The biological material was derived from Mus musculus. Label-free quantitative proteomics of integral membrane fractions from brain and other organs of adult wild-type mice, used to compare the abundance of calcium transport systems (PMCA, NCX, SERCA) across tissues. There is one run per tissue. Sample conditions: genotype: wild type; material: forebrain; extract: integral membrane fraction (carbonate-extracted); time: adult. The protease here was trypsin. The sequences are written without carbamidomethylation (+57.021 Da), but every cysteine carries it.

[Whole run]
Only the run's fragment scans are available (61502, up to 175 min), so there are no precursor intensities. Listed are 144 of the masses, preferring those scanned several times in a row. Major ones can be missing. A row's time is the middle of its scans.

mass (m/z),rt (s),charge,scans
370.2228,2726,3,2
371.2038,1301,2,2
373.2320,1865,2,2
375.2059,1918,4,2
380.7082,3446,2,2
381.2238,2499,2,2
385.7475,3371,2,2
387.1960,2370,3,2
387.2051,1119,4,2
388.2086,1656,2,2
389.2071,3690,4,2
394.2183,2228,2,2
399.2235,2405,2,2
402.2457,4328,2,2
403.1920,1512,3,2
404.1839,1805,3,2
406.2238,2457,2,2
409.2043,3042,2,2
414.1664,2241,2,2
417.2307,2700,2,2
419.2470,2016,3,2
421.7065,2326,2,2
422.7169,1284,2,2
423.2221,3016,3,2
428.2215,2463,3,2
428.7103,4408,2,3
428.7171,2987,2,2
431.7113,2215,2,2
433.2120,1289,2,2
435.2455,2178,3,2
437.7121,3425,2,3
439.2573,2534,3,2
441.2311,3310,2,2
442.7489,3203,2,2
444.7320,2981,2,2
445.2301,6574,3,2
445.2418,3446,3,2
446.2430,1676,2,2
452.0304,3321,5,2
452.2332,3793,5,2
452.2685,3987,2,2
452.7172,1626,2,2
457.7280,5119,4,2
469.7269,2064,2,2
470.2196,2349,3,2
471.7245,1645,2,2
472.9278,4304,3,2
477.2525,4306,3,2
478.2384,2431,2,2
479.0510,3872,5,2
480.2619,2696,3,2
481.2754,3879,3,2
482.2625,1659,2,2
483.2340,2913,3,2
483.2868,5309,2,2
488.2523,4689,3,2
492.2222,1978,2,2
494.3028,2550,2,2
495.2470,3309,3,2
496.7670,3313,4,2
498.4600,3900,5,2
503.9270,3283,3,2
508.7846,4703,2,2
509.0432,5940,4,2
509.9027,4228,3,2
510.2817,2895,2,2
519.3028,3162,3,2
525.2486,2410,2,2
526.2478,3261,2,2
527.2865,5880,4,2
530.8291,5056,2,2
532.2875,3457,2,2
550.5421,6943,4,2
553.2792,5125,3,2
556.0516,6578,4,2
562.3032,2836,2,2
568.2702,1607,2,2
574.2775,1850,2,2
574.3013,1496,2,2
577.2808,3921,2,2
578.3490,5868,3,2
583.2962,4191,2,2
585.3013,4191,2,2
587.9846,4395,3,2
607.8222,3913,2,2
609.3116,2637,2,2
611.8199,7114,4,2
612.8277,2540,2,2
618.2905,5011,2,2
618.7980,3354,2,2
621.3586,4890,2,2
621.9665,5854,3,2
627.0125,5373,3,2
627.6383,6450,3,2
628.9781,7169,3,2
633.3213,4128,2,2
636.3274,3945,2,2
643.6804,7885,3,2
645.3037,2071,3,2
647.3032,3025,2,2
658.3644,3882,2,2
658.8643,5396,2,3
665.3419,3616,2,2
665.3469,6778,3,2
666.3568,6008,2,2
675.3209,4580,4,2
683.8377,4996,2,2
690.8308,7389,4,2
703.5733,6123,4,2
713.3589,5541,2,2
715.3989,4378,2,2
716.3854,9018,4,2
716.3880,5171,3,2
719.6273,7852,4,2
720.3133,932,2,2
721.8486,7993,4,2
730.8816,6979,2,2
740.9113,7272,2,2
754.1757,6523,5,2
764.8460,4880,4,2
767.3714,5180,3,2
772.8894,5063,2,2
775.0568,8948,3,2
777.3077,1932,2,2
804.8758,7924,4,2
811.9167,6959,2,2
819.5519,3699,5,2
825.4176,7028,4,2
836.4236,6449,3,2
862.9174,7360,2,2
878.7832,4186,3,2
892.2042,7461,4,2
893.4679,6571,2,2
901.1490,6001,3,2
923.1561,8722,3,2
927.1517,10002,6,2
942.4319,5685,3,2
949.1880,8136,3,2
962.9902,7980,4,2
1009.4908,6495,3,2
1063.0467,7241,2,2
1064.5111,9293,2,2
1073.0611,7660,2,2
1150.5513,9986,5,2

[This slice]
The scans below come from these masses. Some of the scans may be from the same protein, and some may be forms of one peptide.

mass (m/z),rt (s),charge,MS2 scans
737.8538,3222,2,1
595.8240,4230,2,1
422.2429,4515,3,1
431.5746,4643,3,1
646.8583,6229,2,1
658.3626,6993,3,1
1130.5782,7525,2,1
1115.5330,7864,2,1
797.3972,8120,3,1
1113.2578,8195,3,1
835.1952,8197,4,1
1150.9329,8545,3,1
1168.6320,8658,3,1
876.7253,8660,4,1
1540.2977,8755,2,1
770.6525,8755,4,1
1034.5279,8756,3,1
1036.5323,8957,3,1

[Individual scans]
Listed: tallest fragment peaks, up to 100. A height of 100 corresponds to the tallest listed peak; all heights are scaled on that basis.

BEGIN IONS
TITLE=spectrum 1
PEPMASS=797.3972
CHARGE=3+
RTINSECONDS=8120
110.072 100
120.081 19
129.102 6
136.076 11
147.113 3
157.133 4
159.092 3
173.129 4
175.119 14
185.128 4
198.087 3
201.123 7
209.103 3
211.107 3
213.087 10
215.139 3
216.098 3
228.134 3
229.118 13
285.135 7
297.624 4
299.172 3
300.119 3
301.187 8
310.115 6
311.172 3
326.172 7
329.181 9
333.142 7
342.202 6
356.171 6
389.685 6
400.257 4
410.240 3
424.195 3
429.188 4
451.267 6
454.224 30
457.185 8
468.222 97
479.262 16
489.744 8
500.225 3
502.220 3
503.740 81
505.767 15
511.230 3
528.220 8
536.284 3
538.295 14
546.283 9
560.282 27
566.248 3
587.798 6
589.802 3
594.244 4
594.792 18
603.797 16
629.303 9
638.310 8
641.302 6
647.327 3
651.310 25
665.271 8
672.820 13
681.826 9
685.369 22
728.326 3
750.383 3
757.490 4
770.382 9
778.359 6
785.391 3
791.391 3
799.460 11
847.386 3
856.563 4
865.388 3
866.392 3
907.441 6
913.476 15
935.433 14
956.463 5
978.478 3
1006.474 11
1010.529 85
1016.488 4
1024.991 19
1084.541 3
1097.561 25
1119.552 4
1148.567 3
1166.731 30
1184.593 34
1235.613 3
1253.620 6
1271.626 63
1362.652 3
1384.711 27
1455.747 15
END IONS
Annotation: y1 (175.119), y3 (451.267), y4 (538.295), y5 (685.369), y7 (913.476), y8 (1010.529), y8++ (505.767), y9 (1097.561), y10 (1184.593), y11 (1271.626), y12 (1384.711), y13 (1455.747), y17++ (956.463), y18++ (1024.991), b2 (229.118), b3 (342.202), b4 (479.262), b5 (536.284), b6 (651.310), b8 (935.433), b8++ (468.222), b9 (1006.474), b9++ (503.740), b10 (1119.552), b10++ (560.282), b11++ (603.797), y11-H2O (1253.620), y18-NH3++ (1016.488), b2-H2O (211.107), b11-H2O++ (594.792), b12-H2O++ (638.310), b13-H2O (1362.652), b13-H2O++ (681.826), a2 (201.123), a8 (907.441), a9 (978.478), parent-H2O+++ (791.391), int(AL-CO) (157.133), int(AL) (185.128), int(HA) (209.103), int(PD) (213.087), int(FH) (285.135), int(SPD) (300.119), int(HGD) (310.115), int(PDL) (326.172), int(FHA) (356.171), int(HGDF) (457.185), Imm-H (110.072), Imm-F (120.081), Imm-Y (136.076)
Putative IDs:
* [Formyl]-SLLHGDFHALSSSPDLFSYIR 0.70
* S[Formyl]LLHGDFHALSSSPDLFSYIR 0.15
Protein: Amino acid transporter heavy chain SLC3A2 (Slc3a2, P10852)

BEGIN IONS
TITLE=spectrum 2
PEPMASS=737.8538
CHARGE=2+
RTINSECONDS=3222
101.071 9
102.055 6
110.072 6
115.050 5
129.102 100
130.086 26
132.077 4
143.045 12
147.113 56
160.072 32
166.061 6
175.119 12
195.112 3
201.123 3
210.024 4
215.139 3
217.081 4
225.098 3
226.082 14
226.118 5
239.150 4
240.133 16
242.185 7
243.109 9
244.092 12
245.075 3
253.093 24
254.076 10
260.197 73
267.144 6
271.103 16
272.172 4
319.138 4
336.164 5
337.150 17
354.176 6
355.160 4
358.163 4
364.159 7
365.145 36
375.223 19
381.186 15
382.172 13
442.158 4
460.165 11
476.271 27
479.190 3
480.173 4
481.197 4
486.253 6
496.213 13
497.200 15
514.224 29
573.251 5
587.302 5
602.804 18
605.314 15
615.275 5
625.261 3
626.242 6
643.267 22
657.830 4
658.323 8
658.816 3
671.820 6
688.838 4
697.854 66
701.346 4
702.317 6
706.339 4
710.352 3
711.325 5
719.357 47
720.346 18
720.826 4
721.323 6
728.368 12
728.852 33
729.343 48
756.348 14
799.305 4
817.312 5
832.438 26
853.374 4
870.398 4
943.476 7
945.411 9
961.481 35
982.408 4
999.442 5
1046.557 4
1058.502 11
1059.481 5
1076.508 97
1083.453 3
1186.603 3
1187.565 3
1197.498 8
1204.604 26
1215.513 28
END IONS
Annotation: y1 (147.113), y2 (260.197), y3 (375.223), y4 (476.271), y5 (605.314), y6 (719.357), y7 (832.438), y8 (961.481), y9 (1076.508), y10 (1204.604), y10++ (602.804), b1 (143.045), b2 (271.103), b4 (514.224), b5 (643.267), b6 (756.348), b7 (870.398), b8 (999.442), b10 (1215.513), y1-H2O (129.102), y1-NH3 (130.086), y2-H2O (242.185), y5-H2O (587.302), y6-H2O (701.346), y8-H2O (943.476), y9-H2O (1058.502), y9-NH3 (1059.481), y10-H2O (1186.603), y11-H2O++ (657.830), y11-NH3++ (658.323), b2-H2O (253.093), b2-NH3 (254.076), b3-H2O (381.186), b3-NH3 (382.172), b4-H2O (496.213), b4-NH3 (497.200), b5-H2O (625.261), b5-NH3 (626.242), b7-NH3 (853.374), b8-NH3 (982.408), b9-NH3 (1083.453), b10-H2O (1197.498), a1 (115.050), a2 (243.109), a5 (615.275), parent-H2O++ (728.852), parent-NH3++ (729.343), int(TD) (217.081), int(NE-H2O) (226.082), int(NE) (244.092), int(DE) (245.075), int(DEI) (358.163), int(NETD) (460.165), int(KDEI) (486.253), Imm-Q (101.071), Imm-E (102.055)
Putative IDs:
* [Formyl]-NQKDEINETDLK 0.90
Protein: Amino acid transporter heavy chain SLC3A2 (Slc3a2, P10852)

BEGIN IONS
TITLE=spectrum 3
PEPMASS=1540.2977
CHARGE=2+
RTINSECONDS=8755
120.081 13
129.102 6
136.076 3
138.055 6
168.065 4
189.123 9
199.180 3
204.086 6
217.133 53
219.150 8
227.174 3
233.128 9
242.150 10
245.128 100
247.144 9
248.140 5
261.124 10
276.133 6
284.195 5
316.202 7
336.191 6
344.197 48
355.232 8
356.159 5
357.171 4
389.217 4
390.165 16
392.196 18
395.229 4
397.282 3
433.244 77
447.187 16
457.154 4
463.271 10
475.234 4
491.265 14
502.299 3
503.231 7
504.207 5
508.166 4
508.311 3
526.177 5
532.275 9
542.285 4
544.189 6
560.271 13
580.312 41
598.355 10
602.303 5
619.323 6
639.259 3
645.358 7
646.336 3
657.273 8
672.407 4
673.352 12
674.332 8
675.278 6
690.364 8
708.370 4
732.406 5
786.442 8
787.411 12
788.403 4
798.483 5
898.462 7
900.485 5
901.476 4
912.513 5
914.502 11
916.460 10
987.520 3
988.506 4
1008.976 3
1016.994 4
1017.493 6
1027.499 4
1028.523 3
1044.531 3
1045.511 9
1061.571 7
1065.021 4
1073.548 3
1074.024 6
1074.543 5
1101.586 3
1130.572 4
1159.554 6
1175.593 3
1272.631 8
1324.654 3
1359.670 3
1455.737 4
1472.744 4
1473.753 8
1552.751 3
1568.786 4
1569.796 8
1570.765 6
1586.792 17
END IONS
Annotation: y2 (189.123), y3 (336.191), y4 (433.244), y5 (580.312), y6 (708.370), b6 (675.278), b8 (916.460), b9 (1045.511), b10 (1159.554), b11 (1272.631), b12 (1359.670), b13 (1472.744), b14 (1586.792), b18++ (1016.994), b4-H2O (457.154), b5-H2O (544.189), b6-H2O (657.273), b8-H2O (898.462), b9-H2O (1027.499), b13-NH3 (1455.737), b14-H2O (1568.786), b19-NH3++ (1065.021), int(GLL) (284.195), int(PFV) (344.197), int(LLQ) (355.232), int(LQF) (389.217), int(PYE) (390.165), int(FPF) (392.196), int(GLLL) (397.282), int(PYEG) (447.187), int(FPFV) (491.265), int(LLQF) (502.299), int(NPYE) (504.207), int(PYEGL) (560.271), int(PYEGLL) (673.352), Imm-F (120.081), Imm-Y (136.076), b18++ isotope (1017.493)
Putative IDs:
* EEDTSLKLENLSLNPYEGLLLQFPFVA 0.99
Protein: Amino acid transporter heavy chain SLC3A2 (Slc3a2, P10852)

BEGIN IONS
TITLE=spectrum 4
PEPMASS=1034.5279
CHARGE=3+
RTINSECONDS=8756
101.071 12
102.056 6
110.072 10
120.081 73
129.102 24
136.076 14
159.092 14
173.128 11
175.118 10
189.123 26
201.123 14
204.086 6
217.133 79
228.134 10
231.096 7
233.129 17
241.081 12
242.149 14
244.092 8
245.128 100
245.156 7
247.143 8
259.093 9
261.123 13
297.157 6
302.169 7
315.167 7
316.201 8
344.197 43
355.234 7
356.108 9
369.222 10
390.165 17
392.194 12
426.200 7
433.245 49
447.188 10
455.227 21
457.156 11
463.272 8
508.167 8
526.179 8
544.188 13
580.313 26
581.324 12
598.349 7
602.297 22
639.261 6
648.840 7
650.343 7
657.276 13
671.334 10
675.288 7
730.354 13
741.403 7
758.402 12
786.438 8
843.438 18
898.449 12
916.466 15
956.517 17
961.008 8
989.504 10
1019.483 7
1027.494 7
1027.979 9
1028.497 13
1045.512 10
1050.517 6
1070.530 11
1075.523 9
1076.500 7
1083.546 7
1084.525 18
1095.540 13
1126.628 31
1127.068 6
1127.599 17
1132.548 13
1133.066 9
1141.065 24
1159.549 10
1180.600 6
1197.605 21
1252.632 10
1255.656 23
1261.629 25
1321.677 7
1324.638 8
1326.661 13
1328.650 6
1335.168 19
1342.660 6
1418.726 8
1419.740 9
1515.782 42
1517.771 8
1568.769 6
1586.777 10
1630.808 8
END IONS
Against scan 3, the neutral mass is about 21.98 Da heavier. Recurring here: scan 3's b6, b8, b9, b10, b14, y2, y4 and y5. Moved by the same mass, divided by the ion's charge: scan 3's b18++ to 1027.979.
Annotation: y2 (189.123), y4 (433.245), y5 (580.313), y11 (1255.656), y12 (1418.726), y13 (1515.782), b2 (259.093), b6 (675.288), b8 (916.466), b9 (1045.512), b10 (1159.549), b14 (1586.777), b18++ (1027.979), b19++ (1084.525), b20++ (1141.065), b21++ (1197.605), b22++ (1261.629), b23++ (1335.168), b2-H2O (241.081), b3-H2O (356.108), b4-H2O (457.156), b5-H2O (544.188), b6-H2O (657.276), b8-H2O (898.449), b9-H2O (1027.494), b9-NH3 (1028.497), b12-NH3 (1342.660), b12-H2O++ (671.334), b14-H2O (1568.769), b18-NH3++ (1019.483), b19-H2O++ (1075.523), b20-NH3++ (1132.548), b22-H2O++ (1252.632), b23-NH3++ (1326.661), a1 (102.056), a2 (231.096), int(SL-CO) (173.128), int(SL) (201.123), int(FP-CO) (217.133), int(NL) (228.134), int(PY-CO) (233.129), int(LQ) (242.149), int(EN) (244.092), int(FP) (245.128), int(FV) (247.143), int(PY) (261.123), int(NLS-H2O) (297.157), int(TSL) (302.169), int(NLS) (315.167), int(PFV) (344.197), int(LLQ) (355.234), int(FPF) (392.194), Imm-Q (101.071), Imm-F (120.081), Imm-Y (136.076), y12 isotope (1419.740)
Putative IDs:
* EEDTSLKLENLSLNPYEGLLLQFPFVA with a sodium ion in place of a proton (+21.982 Da); the site is not settled 0.90
Protein: Amino acid transporter heavy chain SLC3A2 (Slc3a2, P10852)

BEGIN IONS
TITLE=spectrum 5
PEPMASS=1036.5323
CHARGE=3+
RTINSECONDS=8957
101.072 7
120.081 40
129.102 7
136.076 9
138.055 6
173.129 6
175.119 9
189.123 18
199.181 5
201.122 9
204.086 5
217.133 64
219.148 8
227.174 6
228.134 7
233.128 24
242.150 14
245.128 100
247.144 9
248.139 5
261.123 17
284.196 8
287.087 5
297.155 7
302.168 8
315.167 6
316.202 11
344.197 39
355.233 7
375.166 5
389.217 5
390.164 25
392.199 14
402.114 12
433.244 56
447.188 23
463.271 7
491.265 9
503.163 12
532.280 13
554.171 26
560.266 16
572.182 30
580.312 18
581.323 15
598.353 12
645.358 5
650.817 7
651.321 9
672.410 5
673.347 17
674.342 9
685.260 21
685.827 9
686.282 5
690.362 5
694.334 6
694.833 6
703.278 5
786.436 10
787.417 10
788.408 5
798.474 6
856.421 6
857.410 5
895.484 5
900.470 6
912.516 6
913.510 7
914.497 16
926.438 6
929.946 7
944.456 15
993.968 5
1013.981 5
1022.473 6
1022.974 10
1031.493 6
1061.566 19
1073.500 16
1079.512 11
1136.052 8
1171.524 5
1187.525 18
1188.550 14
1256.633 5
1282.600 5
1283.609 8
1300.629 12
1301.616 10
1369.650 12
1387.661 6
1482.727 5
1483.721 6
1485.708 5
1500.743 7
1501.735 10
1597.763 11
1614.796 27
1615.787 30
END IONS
Relative to scan 3, this peptide measures about 27.99 Da heavier. Shared peaks include scan 3's y2, y4 and y5. Shifted by that mass: scan 3's b6 to 703.278, b8 to 944.456, b9 to 1073.500, b11 to 1300.629, b12 to 1387.661.
Annotation: y2 (189.123), y4 (433.244), y5 (580.312), b2 (287.087), b3 (402.114), b4 (503.163), b6 (703.278), b8 (944.456), b9 (1073.500), b11 (1300.629), b11++ (650.817), b12 (1387.661), b12++ (694.334), b13 (1500.743), b14 (1614.796), b15++ (856.421), b5-H2O (572.182), b6-H2O (685.260), b8-H2O (926.438), b11-NH3 (1283.609), b12-H2O (1369.650), b12-NH3++ (685.827), b13-H2O (1482.727), b13-NH3 (1483.721), b14-NH3 (1597.763), b17-NH3++ (993.968), b18-NH3++ (1022.473), int(GLL) (284.196), int(NLS-H2O) (297.155), int(NLS) (315.167), int(PFV) (344.197), int(LLQ) (355.233), int(NPY) (375.166), int(LQF) (389.217), int(PYE) (390.164), int(FPF) (392.199), int(PYEG) (447.188), int(FPFV) (491.265), Imm-Q (101.072), Imm-F (120.081), Imm-Y (136.076), b11++ isotope (651.321), b12++ isotope (694.833), b18-NH3++ isotope (1022.974), b13 isotope (1501.735), b14 isotope (1615.787)
Putative IDs:
* [Formyl]-EEDTSLKLENLSLNPYEGLLLQFPFVA 0.80
Protein: Amino acid transporter heavy chain SLC3A2 (Slc3a2, P10852), if the peptide is right

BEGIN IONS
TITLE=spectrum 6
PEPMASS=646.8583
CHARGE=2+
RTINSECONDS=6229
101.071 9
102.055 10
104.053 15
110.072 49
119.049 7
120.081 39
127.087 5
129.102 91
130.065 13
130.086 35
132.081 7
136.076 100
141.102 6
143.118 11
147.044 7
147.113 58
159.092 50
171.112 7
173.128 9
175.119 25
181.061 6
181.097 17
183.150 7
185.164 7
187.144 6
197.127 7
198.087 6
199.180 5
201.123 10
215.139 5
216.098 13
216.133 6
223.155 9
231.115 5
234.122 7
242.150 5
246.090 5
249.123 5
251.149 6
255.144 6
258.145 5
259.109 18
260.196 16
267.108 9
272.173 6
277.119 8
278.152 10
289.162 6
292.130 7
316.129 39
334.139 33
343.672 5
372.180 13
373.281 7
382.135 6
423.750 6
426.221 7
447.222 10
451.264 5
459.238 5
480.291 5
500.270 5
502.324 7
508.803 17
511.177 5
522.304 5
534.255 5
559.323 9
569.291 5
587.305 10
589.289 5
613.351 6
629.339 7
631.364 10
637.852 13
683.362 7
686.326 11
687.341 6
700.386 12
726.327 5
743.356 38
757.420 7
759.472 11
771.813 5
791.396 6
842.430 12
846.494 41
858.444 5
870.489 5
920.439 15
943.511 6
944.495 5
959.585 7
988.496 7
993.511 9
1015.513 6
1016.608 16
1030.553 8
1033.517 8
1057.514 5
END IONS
Annotation: y1 (147.113), y2 (260.196), y3 (373.281), y4 (502.324), y5 (631.364), y6 (759.472), y7 (846.494), y7++ (423.750), y8 (959.585), y8++ (480.291), y9 (1016.608), y9++ (508.803), y10++ (559.323), b2 (277.119), b3 (334.139), b4 (447.222), b5 (534.255), b7 (791.396), b8 (920.439), b9 (1033.517), y1-H2O (129.102), y1-NH3 (130.086), y5-H2O (613.351), b2-H2O (259.109), b3-H2O (316.129), b9-H2O (1015.513), a2 (249.123), parent-H2O++ (637.852), int(GLS) (258.145), int(KEEL) (500.270), Imm-E (102.055), Imm-F (120.081)
Putative IDs:
* [Formyl]-FTGLSKEELLK 0.80
Protein: Amino acid transporter heavy chain SLC3A2 (Slc3a2, P10852), if the peptide is right

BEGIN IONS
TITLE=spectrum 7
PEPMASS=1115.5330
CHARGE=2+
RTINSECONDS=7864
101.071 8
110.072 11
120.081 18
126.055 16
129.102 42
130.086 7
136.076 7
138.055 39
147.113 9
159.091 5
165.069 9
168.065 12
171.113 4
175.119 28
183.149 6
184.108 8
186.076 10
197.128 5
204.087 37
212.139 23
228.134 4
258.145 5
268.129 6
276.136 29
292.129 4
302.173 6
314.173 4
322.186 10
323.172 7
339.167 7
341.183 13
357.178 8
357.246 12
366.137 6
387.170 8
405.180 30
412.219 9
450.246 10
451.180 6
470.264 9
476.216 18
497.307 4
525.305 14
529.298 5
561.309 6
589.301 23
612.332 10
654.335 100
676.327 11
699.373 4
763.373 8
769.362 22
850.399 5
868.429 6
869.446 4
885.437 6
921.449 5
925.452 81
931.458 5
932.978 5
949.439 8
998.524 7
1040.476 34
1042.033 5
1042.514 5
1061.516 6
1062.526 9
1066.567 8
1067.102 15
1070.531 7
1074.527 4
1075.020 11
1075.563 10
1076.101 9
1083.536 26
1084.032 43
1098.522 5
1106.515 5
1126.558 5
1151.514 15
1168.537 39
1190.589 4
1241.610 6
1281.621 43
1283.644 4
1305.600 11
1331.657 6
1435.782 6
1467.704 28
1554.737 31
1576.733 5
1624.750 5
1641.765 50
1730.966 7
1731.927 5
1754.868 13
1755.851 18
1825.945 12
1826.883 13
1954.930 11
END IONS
Annotation: y1 (175.119), y2 (322.186), y3 (450.246), y5 (654.335), y6 (769.362), y7 (868.429), y8 (925.452), y9 (1040.476), y10 (1168.537), y11 (1281.621), y12 (1467.704), y13 (1554.737), y14 (1641.765), y15 (1754.868), y17 (1954.930), b2 (276.136), b3 (405.180), b4 (476.216), b5 (589.301), b6 (676.327), b7 (763.373), b8 (949.439), b9 (1062.526), b10 (1190.589), b11 (1305.600), b14 (1576.733), y10-NH3 (1151.514), y14-NH3 (1624.750), b2-CH4SO (212.139), b3-CH4SO (341.183), b3-H2O (387.170), b4-CH4SO (412.219), b5-CH4SO (525.305), b6-CH4SO (612.332), b9-CH4SO (998.524), b11-CH4SO (1241.610), a5 (561.309), a8 (921.449), parent-CH4SO++ (1083.536), parent-H2O++ (1106.515), int(KE) (258.145), int(EAL) (314.173), int(LQD) (357.178), Imm-Q (101.071), Imm-F (120.081), Imm-W (159.091), parent-CH4SO++ isotope (1084.032)
Putative IDs:
* M[Oxidation]KEALSSWLQDGVDGFQFR 0.99
Protein: Amino acid transporter heavy chain SLC3A2 (Slc3a2, P10852)

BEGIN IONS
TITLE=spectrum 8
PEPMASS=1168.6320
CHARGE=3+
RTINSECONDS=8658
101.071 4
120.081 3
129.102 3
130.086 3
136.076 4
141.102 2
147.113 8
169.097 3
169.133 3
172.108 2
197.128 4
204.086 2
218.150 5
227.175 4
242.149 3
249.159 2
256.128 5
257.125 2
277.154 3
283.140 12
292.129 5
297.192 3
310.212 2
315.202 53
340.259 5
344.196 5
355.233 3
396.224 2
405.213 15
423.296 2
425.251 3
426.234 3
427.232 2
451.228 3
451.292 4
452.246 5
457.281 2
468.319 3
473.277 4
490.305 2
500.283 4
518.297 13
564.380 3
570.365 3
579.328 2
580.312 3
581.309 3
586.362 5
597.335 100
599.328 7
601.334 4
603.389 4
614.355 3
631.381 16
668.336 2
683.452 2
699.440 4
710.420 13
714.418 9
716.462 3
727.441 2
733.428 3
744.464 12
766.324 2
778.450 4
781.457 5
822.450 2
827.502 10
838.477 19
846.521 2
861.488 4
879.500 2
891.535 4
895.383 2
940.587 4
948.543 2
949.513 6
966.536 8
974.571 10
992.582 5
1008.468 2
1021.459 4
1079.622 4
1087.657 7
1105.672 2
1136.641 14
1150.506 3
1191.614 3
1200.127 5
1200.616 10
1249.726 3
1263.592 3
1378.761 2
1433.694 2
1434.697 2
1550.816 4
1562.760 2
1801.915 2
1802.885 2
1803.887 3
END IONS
Annotation: y1 (147.113), y2 (218.150), y3 (315.202), y5 (500.283), y6 (597.335), y7 (710.420), y8 (781.457), y9 (838.477), y10 (966.536), y11 (1079.622), y12 (1136.641), y13 (1249.726), y14 (1378.761), y16 (1550.816), b2 (277.154), b3 (405.213), b4 (518.297), b5 (631.381), b6 (744.464), b7 (891.535), b8 (992.582), b9 (1105.672), y1-H2O (129.102), y1-NH3 (130.086), y3-H2O (297.192), y4-H2O (425.251), y4-NH3 (426.234), y6-NH3 (580.312), y10-NH3 (949.513), b5-NH3 (614.355), b6-NH3 (727.441), b8-H2O (974.571), b9-H2O (1087.657), a2 (249.159), a4 (490.305), a5 (603.389), int(PA-CO) (141.102), int(PA) (169.097), int(PV-CO) (169.133), int(PV) (197.128), int(LL) (227.175), int(QL) (242.149), int(PGT) (256.128), int(QGA) (257.125), int(PGQ) (283.140), int(YQ) (292.129), int(LLL) (340.259), int(PVF) (344.196), int(QLL) (355.233), int(LPGQ) (396.224), int(PGQPA) (451.228), int(QLLL) (468.319), Imm-Q (101.071), Imm-F (120.081), Imm-Y (136.076)
Putative IDs:
* LYQLLLFTLPGTPVFSYGDELGLQGALPGQPAK 0.99
Protein: Amino acid transporter heavy chain SLC3A2 (Slc3a2, P10852)

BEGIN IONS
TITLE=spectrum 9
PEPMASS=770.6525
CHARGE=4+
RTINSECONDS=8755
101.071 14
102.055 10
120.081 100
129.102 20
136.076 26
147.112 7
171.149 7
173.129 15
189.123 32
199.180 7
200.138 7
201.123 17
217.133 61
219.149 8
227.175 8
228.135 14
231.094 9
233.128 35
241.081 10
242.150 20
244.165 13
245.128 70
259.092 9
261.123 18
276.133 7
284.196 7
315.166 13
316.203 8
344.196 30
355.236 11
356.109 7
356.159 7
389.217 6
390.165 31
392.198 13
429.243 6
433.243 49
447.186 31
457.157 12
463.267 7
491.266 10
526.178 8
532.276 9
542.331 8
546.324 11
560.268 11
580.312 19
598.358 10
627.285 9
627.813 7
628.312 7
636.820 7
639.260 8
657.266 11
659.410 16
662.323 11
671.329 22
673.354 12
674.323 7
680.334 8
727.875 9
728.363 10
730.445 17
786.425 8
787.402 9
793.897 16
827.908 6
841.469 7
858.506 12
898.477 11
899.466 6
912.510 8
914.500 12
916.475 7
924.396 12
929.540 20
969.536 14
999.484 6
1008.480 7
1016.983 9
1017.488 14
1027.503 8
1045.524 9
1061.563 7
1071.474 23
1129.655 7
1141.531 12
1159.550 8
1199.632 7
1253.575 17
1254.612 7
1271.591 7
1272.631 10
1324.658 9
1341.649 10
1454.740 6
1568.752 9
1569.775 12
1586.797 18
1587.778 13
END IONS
The same neutral mass as scan 3, in a different charge state and at about the same time. Recurring here: scan 3's b10, b11, b14, b18++, y2, y4 and y5.
Annotation: y2 (189.123), y4 (433.243), y5 (580.312), b2 (259.092), b10 (1159.550), b11 (1272.631), b11++ (636.820), b12++ (680.334), b14 (1586.797), b14++ (793.897), b18++ (1016.983), b2-H2O (241.081), b3-H2O (356.109), b4-H2O (457.157), b6-H2O (657.266), b9-H2O (1027.503), b10-H2O (1141.531), b11-H2O (1254.612), b11-H2O++ (627.813), b11-NH3++ (628.312), b12-H2O (1341.649), b12-H2O++ (671.329), b13-H2O (1454.740), b13-H2O++ (727.875), b13-NH3++ (728.363), b14-NH3 (1569.775), b18-NH3++ (1008.480), a1 (102.055), a2 (231.094), int(GLL) (284.196), int(NLS) (315.166), int(PFV) (344.196), int(LLQ) (355.236), int(LQF) (389.217), int(PYE) (390.165), int(FPF) (392.198), int(PYEG) (447.186), int(FPFV) (491.266), int(PYEGL) (560.268), int(PYEGLL) (673.354), Imm-Q (101.071), Imm-F (120.081), Imm-Y (136.076), b18++ isotope (1017.488)
Putative IDs:
* EEDTSLKLENLSLNPYEGLLLQFPFVA 0.90
Protein: Amino acid transporter heavy chain SLC3A2 (Slc3a2, P10852)

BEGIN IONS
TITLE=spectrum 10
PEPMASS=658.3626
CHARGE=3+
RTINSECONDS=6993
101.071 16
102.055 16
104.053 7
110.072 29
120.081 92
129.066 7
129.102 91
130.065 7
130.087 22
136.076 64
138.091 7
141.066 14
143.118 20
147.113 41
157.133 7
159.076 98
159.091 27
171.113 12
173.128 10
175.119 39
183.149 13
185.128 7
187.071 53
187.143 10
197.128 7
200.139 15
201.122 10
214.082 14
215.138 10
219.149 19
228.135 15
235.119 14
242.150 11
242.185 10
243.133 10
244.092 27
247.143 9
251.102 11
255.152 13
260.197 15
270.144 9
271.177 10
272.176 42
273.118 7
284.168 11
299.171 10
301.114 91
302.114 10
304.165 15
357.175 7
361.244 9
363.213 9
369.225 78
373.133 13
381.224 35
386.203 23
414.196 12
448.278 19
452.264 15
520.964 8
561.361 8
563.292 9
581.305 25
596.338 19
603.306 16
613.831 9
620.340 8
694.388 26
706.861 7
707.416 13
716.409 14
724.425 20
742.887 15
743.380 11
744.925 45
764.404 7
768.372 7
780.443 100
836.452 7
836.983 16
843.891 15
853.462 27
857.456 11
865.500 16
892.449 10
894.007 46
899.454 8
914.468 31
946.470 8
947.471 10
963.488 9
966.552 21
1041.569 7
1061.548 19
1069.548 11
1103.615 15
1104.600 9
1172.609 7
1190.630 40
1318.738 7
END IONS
Annotation: y1 (147.113), y2 (260.197), y3 (361.244), y4 (448.278), y5 (561.361), y6 (724.425), y7 (853.462), y8 (966.552), y9 (1103.615), y10 (1190.630), y11 (1318.738), y12++ (716.409), y13++ (744.925), y14++ (780.443), y15++ (836.983), y16++ (865.500), y17++ (894.007), y17+++ (596.338), b2 (187.071), b3 (244.092), b4 (301.114), b5 (414.196), b14++ (706.861), y1-H2O (129.102), y1-NH3 (130.087), y2-H2O (242.185), y5-H2O++ (272.176), y12-H2O++ (707.416), a2 (159.076), a4 (273.118), a5 (386.203), int(AG-CO) (101.071), int(AG) (129.066), int(GI-CO) (143.118), int(IA-CO) (157.133), int(GI) (171.113), int(LS-CO) (173.128), int(IA) (185.128), int(TL-CO) (187.143), int(TL-H2O) (197.128), int(LS) (201.122), int(TL) (215.138), int(GGI) (228.135), int(GIA) (242.150), int(LE) (243.133), int(AGGI) (299.171), Imm-E (102.055), Imm-H (110.072), Imm-Y (136.076)
Putative IDs:
* DAGGIAGLKSHLEYLSTLK 0.99
Protein: Amino acid transporter heavy chain SLC3A2 (Slc3a2, P10852)

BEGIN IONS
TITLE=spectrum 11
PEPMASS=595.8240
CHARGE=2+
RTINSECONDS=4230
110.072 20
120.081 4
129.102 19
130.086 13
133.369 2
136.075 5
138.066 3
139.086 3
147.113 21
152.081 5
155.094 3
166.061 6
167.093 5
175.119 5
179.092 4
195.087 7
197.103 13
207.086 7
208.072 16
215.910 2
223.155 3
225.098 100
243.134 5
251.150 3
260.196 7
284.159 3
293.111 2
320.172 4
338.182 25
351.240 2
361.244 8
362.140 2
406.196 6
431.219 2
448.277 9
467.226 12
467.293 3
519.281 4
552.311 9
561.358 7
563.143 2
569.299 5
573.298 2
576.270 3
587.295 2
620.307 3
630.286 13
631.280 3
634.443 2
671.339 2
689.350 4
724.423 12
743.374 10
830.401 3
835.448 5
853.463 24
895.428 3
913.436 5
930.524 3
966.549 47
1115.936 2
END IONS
Against scan 10, this peptide measures about 782.43 Da lighter. Shared peaks include that scan's y1, y2, y3, y4, y5, y6, y7 and y8.
Annotation: y1 (147.113), y2 (260.196), y3 (361.244), y4 (448.277), y5 (561.358), y6 (724.423), y7 (853.463), y8 (966.549), y9++ (552.311), b2 (225.098), b3 (338.182), b4 (467.226), b5 (630.286), b6 (743.374), b7 (830.401), y1-H2O (129.102), y1-NH3 (130.086), y7-H2O (835.448), b2-H2O (207.086), b3-H2O (320.172), b8-H2O (913.436), a2 (197.103), int(HL-CO) (223.155), int(LE) (243.134), int(HL) (251.150), int(EY) (293.111), int(LEY) (406.196), int(LEYL) (519.281), Imm-H (110.072), Imm-Y (136.075)
Putative IDs:
* SHLEYLSTLK 0.99
Protein: Amino acid transporter heavy chain SLC3A2 (Slc3a2, P10852)

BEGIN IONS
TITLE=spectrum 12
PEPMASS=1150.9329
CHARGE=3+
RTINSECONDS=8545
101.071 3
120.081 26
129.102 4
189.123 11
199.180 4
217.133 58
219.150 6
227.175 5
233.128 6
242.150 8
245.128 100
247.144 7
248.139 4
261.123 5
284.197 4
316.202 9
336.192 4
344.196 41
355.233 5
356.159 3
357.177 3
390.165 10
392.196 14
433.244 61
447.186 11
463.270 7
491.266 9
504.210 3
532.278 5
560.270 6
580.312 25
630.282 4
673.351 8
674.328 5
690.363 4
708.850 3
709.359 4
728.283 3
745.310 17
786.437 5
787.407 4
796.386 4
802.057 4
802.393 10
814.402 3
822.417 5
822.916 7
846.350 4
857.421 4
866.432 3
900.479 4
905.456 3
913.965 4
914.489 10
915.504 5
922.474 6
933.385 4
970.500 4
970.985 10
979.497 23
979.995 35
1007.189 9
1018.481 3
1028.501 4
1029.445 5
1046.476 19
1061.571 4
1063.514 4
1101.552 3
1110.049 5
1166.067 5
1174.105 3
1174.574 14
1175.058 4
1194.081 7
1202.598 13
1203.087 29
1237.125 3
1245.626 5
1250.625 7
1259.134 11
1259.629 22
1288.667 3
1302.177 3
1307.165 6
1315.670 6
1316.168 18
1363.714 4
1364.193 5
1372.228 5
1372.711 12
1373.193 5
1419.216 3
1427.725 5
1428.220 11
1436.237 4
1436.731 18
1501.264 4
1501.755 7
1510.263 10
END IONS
Relative to scan 9, the neutral mass is about 371.20 Da heavier. The peaks in common include that scan's y2, y4 and y5. Shifted by that mass, divided by the ion's charge: scan 9's b2 to 630.282 (b5 here), b11++ to 822.417 (b14++ here), b14++ to 979.497 (b17++ here), b18++ to 1202.598 (b21++ here).
Annotation: y2 (189.123), y3 (336.192), y4 (433.244), y5 (580.312), b5 (630.282), b6 (745.310), b7 (846.350), b8 (933.385), b9 (1046.476), b10 (1174.574), b12++ (708.850), b14++ (822.417), b16++ (922.474), b17++ (979.497), b21++ (1202.598), b22++ (1259.134), b23++ (1315.670), b24++ (1372.228), b25++ (1436.237), b6-NH3 (728.283), b9-NH3 (1029.445), b15-NH3++ (857.421), b16-NH3++ (913.965), b17-H2O++ (970.500), b17-NH3++ (970.985), b21-NH3++ (1194.081), b22-NH3++ (1250.625), b23-NH3++ (1307.165), b24-NH3++ (1363.714), b25-NH3++ (1427.725), b26-NH3++ (1501.264), a1 (101.071), a9 (1018.481), int(GLL) (284.197), int(PFV) (344.196), int(LLQ) (355.233), int(LEN) (357.177), int(PYE) (390.165), int(FPF) (392.196), int(PYEG) (447.186), int(FPFV) (491.266), int(NPYE) (504.210), int(PYEGL) (560.270), int(PYEGLL) (673.351), Imm-F (120.081), b14++ isotope (822.916), b17++ isotope (979.995), b22++ isotope (1259.629), b23++ isotope (1316.168), b25-NH3++ isotope (1428.220), b26-NH3++ isotope (1501.755)
Putative IDs:
* QSREEDTSLKLENLSLNPYEGLLLQFPFVA 0.99
Protein: Amino acid transporter heavy chain SLC3A2 (Slc3a2, P10852)

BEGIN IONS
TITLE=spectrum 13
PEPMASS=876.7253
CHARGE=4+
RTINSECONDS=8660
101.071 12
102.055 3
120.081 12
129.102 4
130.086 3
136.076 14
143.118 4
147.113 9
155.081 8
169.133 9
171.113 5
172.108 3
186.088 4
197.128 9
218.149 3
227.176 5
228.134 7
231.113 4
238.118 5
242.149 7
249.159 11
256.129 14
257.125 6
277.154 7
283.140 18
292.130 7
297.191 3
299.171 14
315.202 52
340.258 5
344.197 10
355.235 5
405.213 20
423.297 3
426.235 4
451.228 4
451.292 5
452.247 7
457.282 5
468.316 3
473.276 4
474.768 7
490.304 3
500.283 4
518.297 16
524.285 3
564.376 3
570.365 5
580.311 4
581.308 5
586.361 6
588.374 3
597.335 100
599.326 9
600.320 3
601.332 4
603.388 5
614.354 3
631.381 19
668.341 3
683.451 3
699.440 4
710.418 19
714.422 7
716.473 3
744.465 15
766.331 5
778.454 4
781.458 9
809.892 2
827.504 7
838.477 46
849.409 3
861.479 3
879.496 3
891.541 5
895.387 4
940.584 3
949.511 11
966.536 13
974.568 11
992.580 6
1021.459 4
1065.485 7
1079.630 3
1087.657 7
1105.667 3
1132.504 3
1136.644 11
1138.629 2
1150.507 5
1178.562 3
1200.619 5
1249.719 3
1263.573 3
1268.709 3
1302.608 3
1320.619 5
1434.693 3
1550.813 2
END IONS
The same neutral mass as scan 8, in a different charge state and at about the same time. Shared peaks include that scan's y7, y8, y9, y10, y11, y12, y13 and y16.
Annotation: y1 (147.113), y2 (218.149), y3 (315.202), y5 (500.283), y6 (597.335), y6++ (299.171), y7 (710.418), y8 (781.458), y9 (838.477), y10 (966.536), y11 (1079.630), y12 (1136.644), y13 (1249.719), y16 (1550.813), b2 (277.154), b3 (405.213), b4 (518.297), b5 (631.381), b6 (744.465), b7 (891.541), b8 (992.580), b9 (1105.667), y1-H2O (129.102), y1-NH3 (130.086), y3-H2O (297.191), y4-NH3 (426.235), y6-NH3 (580.311), y10-NH3 (949.511), b5-NH3 (614.354), b8-H2O (974.568), b9-H2O (1087.657), a2 (249.159), a4 (490.304), a5 (603.388), a6 (716.473), int(LG-CO) (143.118), int(PG) (155.081), int(PV-CO) (169.133), int(LG) (171.113), int(QG) (186.088), int(PV) (197.128), int(LL) (227.176), int(PGT-H2O) (238.118), int(QL) (242.149), int(PGT) (256.129), int(QGA) (257.125), int(PGQ) (283.140), int(YQ) (292.130), int(LLL) (340.258), int(PVF) (344.197), int(QLL) (355.235), int(PGQPA) (451.228), int(PGTPV) (452.247), int(QLLL) (468.316), Imm-Q (101.071), Imm-E (102.055), Imm-F (120.081), Imm-Y (136.076)
Putative IDs:
* LYQLLLFTLPGTPVFSYGDELGLQGALPGQPAK 0.99
Protein: Amino acid transporter heavy chain SLC3A2 (Slc3a2, P10852)

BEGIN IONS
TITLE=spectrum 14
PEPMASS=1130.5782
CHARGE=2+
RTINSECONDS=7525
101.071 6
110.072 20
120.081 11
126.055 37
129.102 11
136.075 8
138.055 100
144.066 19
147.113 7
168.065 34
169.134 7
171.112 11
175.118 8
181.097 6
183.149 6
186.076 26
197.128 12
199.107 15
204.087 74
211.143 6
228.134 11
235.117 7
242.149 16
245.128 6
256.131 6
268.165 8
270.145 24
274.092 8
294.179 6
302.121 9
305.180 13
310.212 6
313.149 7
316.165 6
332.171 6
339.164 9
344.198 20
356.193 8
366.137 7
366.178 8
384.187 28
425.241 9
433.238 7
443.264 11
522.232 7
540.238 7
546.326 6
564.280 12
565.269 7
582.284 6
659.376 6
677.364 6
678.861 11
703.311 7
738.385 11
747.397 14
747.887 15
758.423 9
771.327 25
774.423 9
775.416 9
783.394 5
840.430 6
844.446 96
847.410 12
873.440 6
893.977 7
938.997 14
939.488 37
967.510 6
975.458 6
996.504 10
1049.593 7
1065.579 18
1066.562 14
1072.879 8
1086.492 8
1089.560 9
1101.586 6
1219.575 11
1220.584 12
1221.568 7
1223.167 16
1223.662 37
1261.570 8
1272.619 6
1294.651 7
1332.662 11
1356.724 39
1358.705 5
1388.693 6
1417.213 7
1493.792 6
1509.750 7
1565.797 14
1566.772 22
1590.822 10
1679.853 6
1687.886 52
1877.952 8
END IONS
Annotation: y1 (147.113), y3 (305.180), y4 (433.238), y5 (546.326), y7 (774.423), y9 (1049.593), y14 (1565.797), y14++ (783.394), y17++ (938.997), b2 (270.145), b3 (384.187), b5 (582.284), y1-H2O (129.102), b3-H2O (366.178), b5-H2O (564.280), b5-NH3 (565.269), b6-H2O (677.364), a2 (242.149), a3 (356.193), Imm-Q (101.071), Imm-F (120.081)
Putative IDs:
* [Formyl]-QINPTLGSQEDFKDLLQSAK 0.40
Protein: Amino acid transporter heavy chain SLC3A2 (Slc3a2, P10852), if the peptide is right

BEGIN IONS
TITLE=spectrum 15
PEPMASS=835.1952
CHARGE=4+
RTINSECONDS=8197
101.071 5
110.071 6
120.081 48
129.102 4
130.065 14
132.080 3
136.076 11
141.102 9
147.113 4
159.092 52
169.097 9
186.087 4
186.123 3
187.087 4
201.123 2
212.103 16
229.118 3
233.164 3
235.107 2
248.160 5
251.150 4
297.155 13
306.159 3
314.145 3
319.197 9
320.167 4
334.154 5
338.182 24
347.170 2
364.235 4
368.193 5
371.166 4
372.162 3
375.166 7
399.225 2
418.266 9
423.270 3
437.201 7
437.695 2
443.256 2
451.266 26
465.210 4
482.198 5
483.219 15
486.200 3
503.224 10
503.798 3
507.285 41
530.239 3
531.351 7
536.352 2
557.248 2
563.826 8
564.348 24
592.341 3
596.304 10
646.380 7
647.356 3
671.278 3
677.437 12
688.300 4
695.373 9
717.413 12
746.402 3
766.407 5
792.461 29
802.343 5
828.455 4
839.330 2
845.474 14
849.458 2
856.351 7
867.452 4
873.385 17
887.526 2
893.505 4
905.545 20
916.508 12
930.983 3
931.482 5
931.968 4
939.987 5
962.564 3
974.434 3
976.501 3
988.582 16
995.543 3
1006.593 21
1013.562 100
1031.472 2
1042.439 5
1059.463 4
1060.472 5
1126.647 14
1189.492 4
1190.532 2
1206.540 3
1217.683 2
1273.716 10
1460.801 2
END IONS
Annotation: y1 (147.113), y2 (248.160), y3 (319.197), y4 (418.266), y5 (531.351), y6 (646.380), y7 (717.413), y8 (845.474), y9 (916.508), y10 (1013.562), y10++ (507.285), y11 (1126.647), y11++ (563.826), y12 (1273.716), b2 (201.123), b3 (338.182), b4 (451.266), b5 (564.348), b6 (677.437), b7 (792.461), b8 (905.545), b9 (1006.593), b9++ (503.798), b11 (1217.683), b17++ (939.987), y1-H2O (129.102), y10-H2O (995.543), b8-H2O (887.526), b9-H2O (988.582), b13-NH3++ (746.402), b17-H2O++ (930.983), b17-NH3++ (931.482), a4 (423.270), a5 (536.352), int(PA-CO) (141.102), int(PA) (169.097), int(QG) (186.087), int(PN) (212.103), int(LD) (229.118), int(IH) (251.150), int(PAQ) (297.155), int(WF-CO) (306.159), int(QGQ) (314.145), int(WF) (334.154), int(IHI) (364.235), int(PAQA) (368.193), int(GQNA) (371.166), int(PNY) (375.166), int(ADIV) (399.225), int(PAQAD) (483.219), int(PNYQ) (503.224), int(PAQADI) (596.304), int(PNYQGQ) (688.300), Imm-Q (101.071), Imm-H (110.071), Imm-F (120.081), Imm-Y (136.076), Imm-W (159.092)
Putative IDs:
* SIHIILDLTPNYQGQNAWFLPAQADIVATK 0.99
Protein: Amino acid transporter heavy chain SLC3A2 (Slc3a2, P10852)

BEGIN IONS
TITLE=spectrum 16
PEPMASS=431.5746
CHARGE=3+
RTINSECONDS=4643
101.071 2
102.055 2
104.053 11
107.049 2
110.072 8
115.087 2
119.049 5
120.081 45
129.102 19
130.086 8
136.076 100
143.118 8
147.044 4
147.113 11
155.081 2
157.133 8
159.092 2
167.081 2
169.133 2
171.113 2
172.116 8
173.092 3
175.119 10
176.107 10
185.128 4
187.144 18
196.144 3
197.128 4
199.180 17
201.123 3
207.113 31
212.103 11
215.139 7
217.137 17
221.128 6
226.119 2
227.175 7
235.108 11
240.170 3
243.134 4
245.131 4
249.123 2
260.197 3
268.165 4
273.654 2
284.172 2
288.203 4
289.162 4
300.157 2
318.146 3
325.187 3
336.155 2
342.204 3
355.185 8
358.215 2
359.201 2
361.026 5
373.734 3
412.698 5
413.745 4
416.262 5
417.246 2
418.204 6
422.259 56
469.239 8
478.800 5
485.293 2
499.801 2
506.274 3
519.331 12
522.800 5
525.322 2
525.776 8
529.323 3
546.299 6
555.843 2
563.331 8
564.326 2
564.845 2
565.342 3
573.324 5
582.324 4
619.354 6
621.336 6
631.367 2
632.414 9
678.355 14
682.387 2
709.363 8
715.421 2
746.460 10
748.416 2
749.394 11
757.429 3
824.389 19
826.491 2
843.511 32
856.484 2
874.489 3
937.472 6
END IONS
Annotation: y1 (147.113), y2 (260.197), y3++ (187.144), y5 (631.367), y7 (874.489), y9++ (522.800), y10++ (573.324), b2 (249.123), y1-H2O (129.102), y1-NH3 (130.086), y4-NH3 (485.293), y7-H2O (856.484), a2 (221.128), Imm-E (102.055), Imm-F (120.081)
Putative IDs:
* FTGLS[Formyl]KEELLK 0.35
Protein: Amino acid transporter heavy chain SLC3A2 (Slc3a2, P10852), if the peptide is right

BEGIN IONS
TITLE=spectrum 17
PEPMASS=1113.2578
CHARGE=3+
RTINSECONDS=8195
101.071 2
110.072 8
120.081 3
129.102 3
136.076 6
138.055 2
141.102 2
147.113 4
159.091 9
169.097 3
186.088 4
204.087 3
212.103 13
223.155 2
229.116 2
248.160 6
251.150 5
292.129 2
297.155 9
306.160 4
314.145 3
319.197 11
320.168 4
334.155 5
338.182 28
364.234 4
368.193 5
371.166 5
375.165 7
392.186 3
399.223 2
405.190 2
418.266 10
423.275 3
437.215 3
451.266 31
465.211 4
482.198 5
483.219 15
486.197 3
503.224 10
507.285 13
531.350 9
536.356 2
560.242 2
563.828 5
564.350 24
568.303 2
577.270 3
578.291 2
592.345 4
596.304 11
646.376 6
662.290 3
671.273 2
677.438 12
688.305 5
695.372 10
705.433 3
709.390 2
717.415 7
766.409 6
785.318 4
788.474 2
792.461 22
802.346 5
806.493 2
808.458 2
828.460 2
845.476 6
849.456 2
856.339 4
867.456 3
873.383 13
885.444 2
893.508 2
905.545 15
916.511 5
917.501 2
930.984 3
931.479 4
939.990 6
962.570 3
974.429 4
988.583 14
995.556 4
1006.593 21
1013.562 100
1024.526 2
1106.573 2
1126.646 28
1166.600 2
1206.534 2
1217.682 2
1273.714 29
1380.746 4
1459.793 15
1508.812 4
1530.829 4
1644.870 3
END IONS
Same neutral mass as scan 15, in a different charge state and at about the same time. Shared peaks include scan 15's y7, y8, y9, y10, y10++, y11, y11++ and y12.
Annotation: y1 (147.113), y2 (248.160), y3 (319.197), y4 (418.266), y5 (531.350), y6 (646.376), y7 (717.415), y8 (845.476), y9 (916.511), y10 (1013.562), y10++ (507.285), y11 (1126.646), y11++ (563.828), y12 (1273.714), y13 (1459.793), y14 (1530.829), y15 (1644.870), b3 (338.182), b4 (451.266), b5 (564.350), b6 (677.438), b7 (792.461), b8 (905.545), b9 (1006.593), b11 (1217.682), b12 (1380.746), b13 (1508.812), b17++ (939.990), y1-H2O (129.102), y10-H2O (995.556), b3-H2O (320.168), b9-H2O (988.583), b17-H2O++ (930.984), b17-NH3++ (931.479), a4 (423.275), a5 (536.356), int(PA-CO) (141.102), int(PA) (169.097), int(QG) (186.088), int(PN) (212.103), int(IH-CO) (223.155), int(LD) (229.116), int(IH) (251.150), int(YQ) (292.129), int(PAQ) (297.155), int(WF-CO) (306.160), int(QGQ) (314.145), int(WF) (334.155), int(IHI) (364.234), int(PAQA) (368.193), int(GQNA) (371.166), int(PNY) (375.165), int(ADIV) (399.223), int(AWF) (405.190), int(PAQAD) (483.219), int(PNYQ) (503.224), int(PNYQG) (560.242), int(PAQADI) (596.304), int(PNYQGQ) (688.305), Imm-Q (101.071), Imm-H (110.072), Imm-F (120.081), Imm-Y (136.076), Imm-W (159.091)
Putative IDs:
* SIHIILDLTPNYQGQNAWFLPAQADIVATK 0.99
Protein: Amino acid transporter heavy chain SLC3A2 (Slc3a2, P10852)

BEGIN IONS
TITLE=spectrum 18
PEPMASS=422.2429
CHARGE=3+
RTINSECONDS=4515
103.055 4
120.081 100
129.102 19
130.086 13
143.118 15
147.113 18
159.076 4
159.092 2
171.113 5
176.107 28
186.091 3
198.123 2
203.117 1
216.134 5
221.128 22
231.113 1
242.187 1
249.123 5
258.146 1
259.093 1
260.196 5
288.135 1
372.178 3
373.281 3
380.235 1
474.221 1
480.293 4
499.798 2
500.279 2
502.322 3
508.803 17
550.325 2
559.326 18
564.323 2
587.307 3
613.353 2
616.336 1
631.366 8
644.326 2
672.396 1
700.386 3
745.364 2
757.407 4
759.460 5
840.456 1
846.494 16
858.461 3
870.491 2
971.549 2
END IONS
Annotation: y1 (147.113), y2 (260.196), y3 (373.281), y4 (502.322), y5 (631.366), y6 (759.460), y6++ (380.235), y7 (846.494), y8++ (480.293), y9++ (508.803), y10++ (559.326), b2 (249.123), y1-H2O (129.102), y1-NH3 (130.086), y2-H2O (242.187), y5-H2O (613.353), y9-H2O++ (499.798), y10-H2O++ (550.325), b2-H2O (231.113), b3-H2O (288.135), a2 (221.128), int(GL-CO) (143.118), int(TG) (159.076), int(GL) (171.113), int(SK-H2O) (198.123), int(SK) (216.134), int(KE) (258.146), int(EE) (259.093), int(EEL) (372.178), int(SKEE) (474.221), Imm-F (120.081)
Putative IDs:
* FTGLSKEELLK 0.99
Protein: Amino acid transporter heavy chain SLC3A2 (Slc3a2, P10852)

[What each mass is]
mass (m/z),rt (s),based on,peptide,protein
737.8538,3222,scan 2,[Formyl]-NQKDEINETDLK,Slc3a2
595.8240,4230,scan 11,SHLEYLSTLK,Slc3a2
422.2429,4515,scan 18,FTGLSKEELLK,Slc3a2
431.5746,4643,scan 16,FTGLS[Formyl]KEELLK (only a guess),"Slc3a2, if the peptide is right"
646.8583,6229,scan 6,[Formyl]-FTGLSKEELLK (uncertain),"Slc3a2, if the peptide is right"
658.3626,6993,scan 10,DAGGIAGLKSHLEYLSTLK,Slc3a2
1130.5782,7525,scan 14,[Formyl]-QINPTLGSQEDFKDLLQSAK (only a guess),"Slc3a2, if the peptide is right"
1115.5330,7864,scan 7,M[Oxidation]KEALSSWLQDGVDGFQFR,Slc3a2
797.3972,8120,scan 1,[Formyl]-SLLHGDFHALSSSPDLFSYIR (site uncertain),Slc3a2
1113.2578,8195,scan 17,SIHIILDLTPNYQGQNAWFLPAQADIVATK,Slc3a2
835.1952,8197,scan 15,SIHIILDLTPNYQGQNAWFLPAQADIVATK,Slc3a2
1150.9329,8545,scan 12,QSREEDTSLKLENLSLNPYEGLLLQFPFVA,Slc3a2
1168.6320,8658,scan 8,LYQLLLFTLPGTPVFSYGDELGLQGALPGQPAK,Slc3a2
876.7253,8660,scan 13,LYQLLLFTLPGTPVFSYGDELGLQGALPGQPAK,Slc3a2
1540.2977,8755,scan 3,EEDTSLKLENLSLNPYEGLLLQFPFVA,Slc3a2
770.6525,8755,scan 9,EEDTSLKLENLSLNPYEGLLLQFPFVA,Slc3a2
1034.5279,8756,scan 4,"EEDTSLKLENLSLNPYEGLLLQFPFVA plus a sodium ion in place of a proton (+21.982 Da), site not determined",Slc3a2
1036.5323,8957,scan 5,[Formyl]-EEDTSLKLENLSLNPYEGLLLQFPFVA (uncertain),"Slc3a2, if the peptide is right"

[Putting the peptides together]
- Scans 1, 2, 3, 4, 7, 8, 9, 10, 11, 12, 13, 15, 17 and 18: 10 peptides of Amino acid transporter heavy chain SLC3A2 (Slc3a2, P10852). These scans cover residues 54-64, 130-148, 160-171, 194-242, 346-378, 428-448 and 497-526 of its 526 residues. Scans 5, 6, 14 and 16 may belong here too.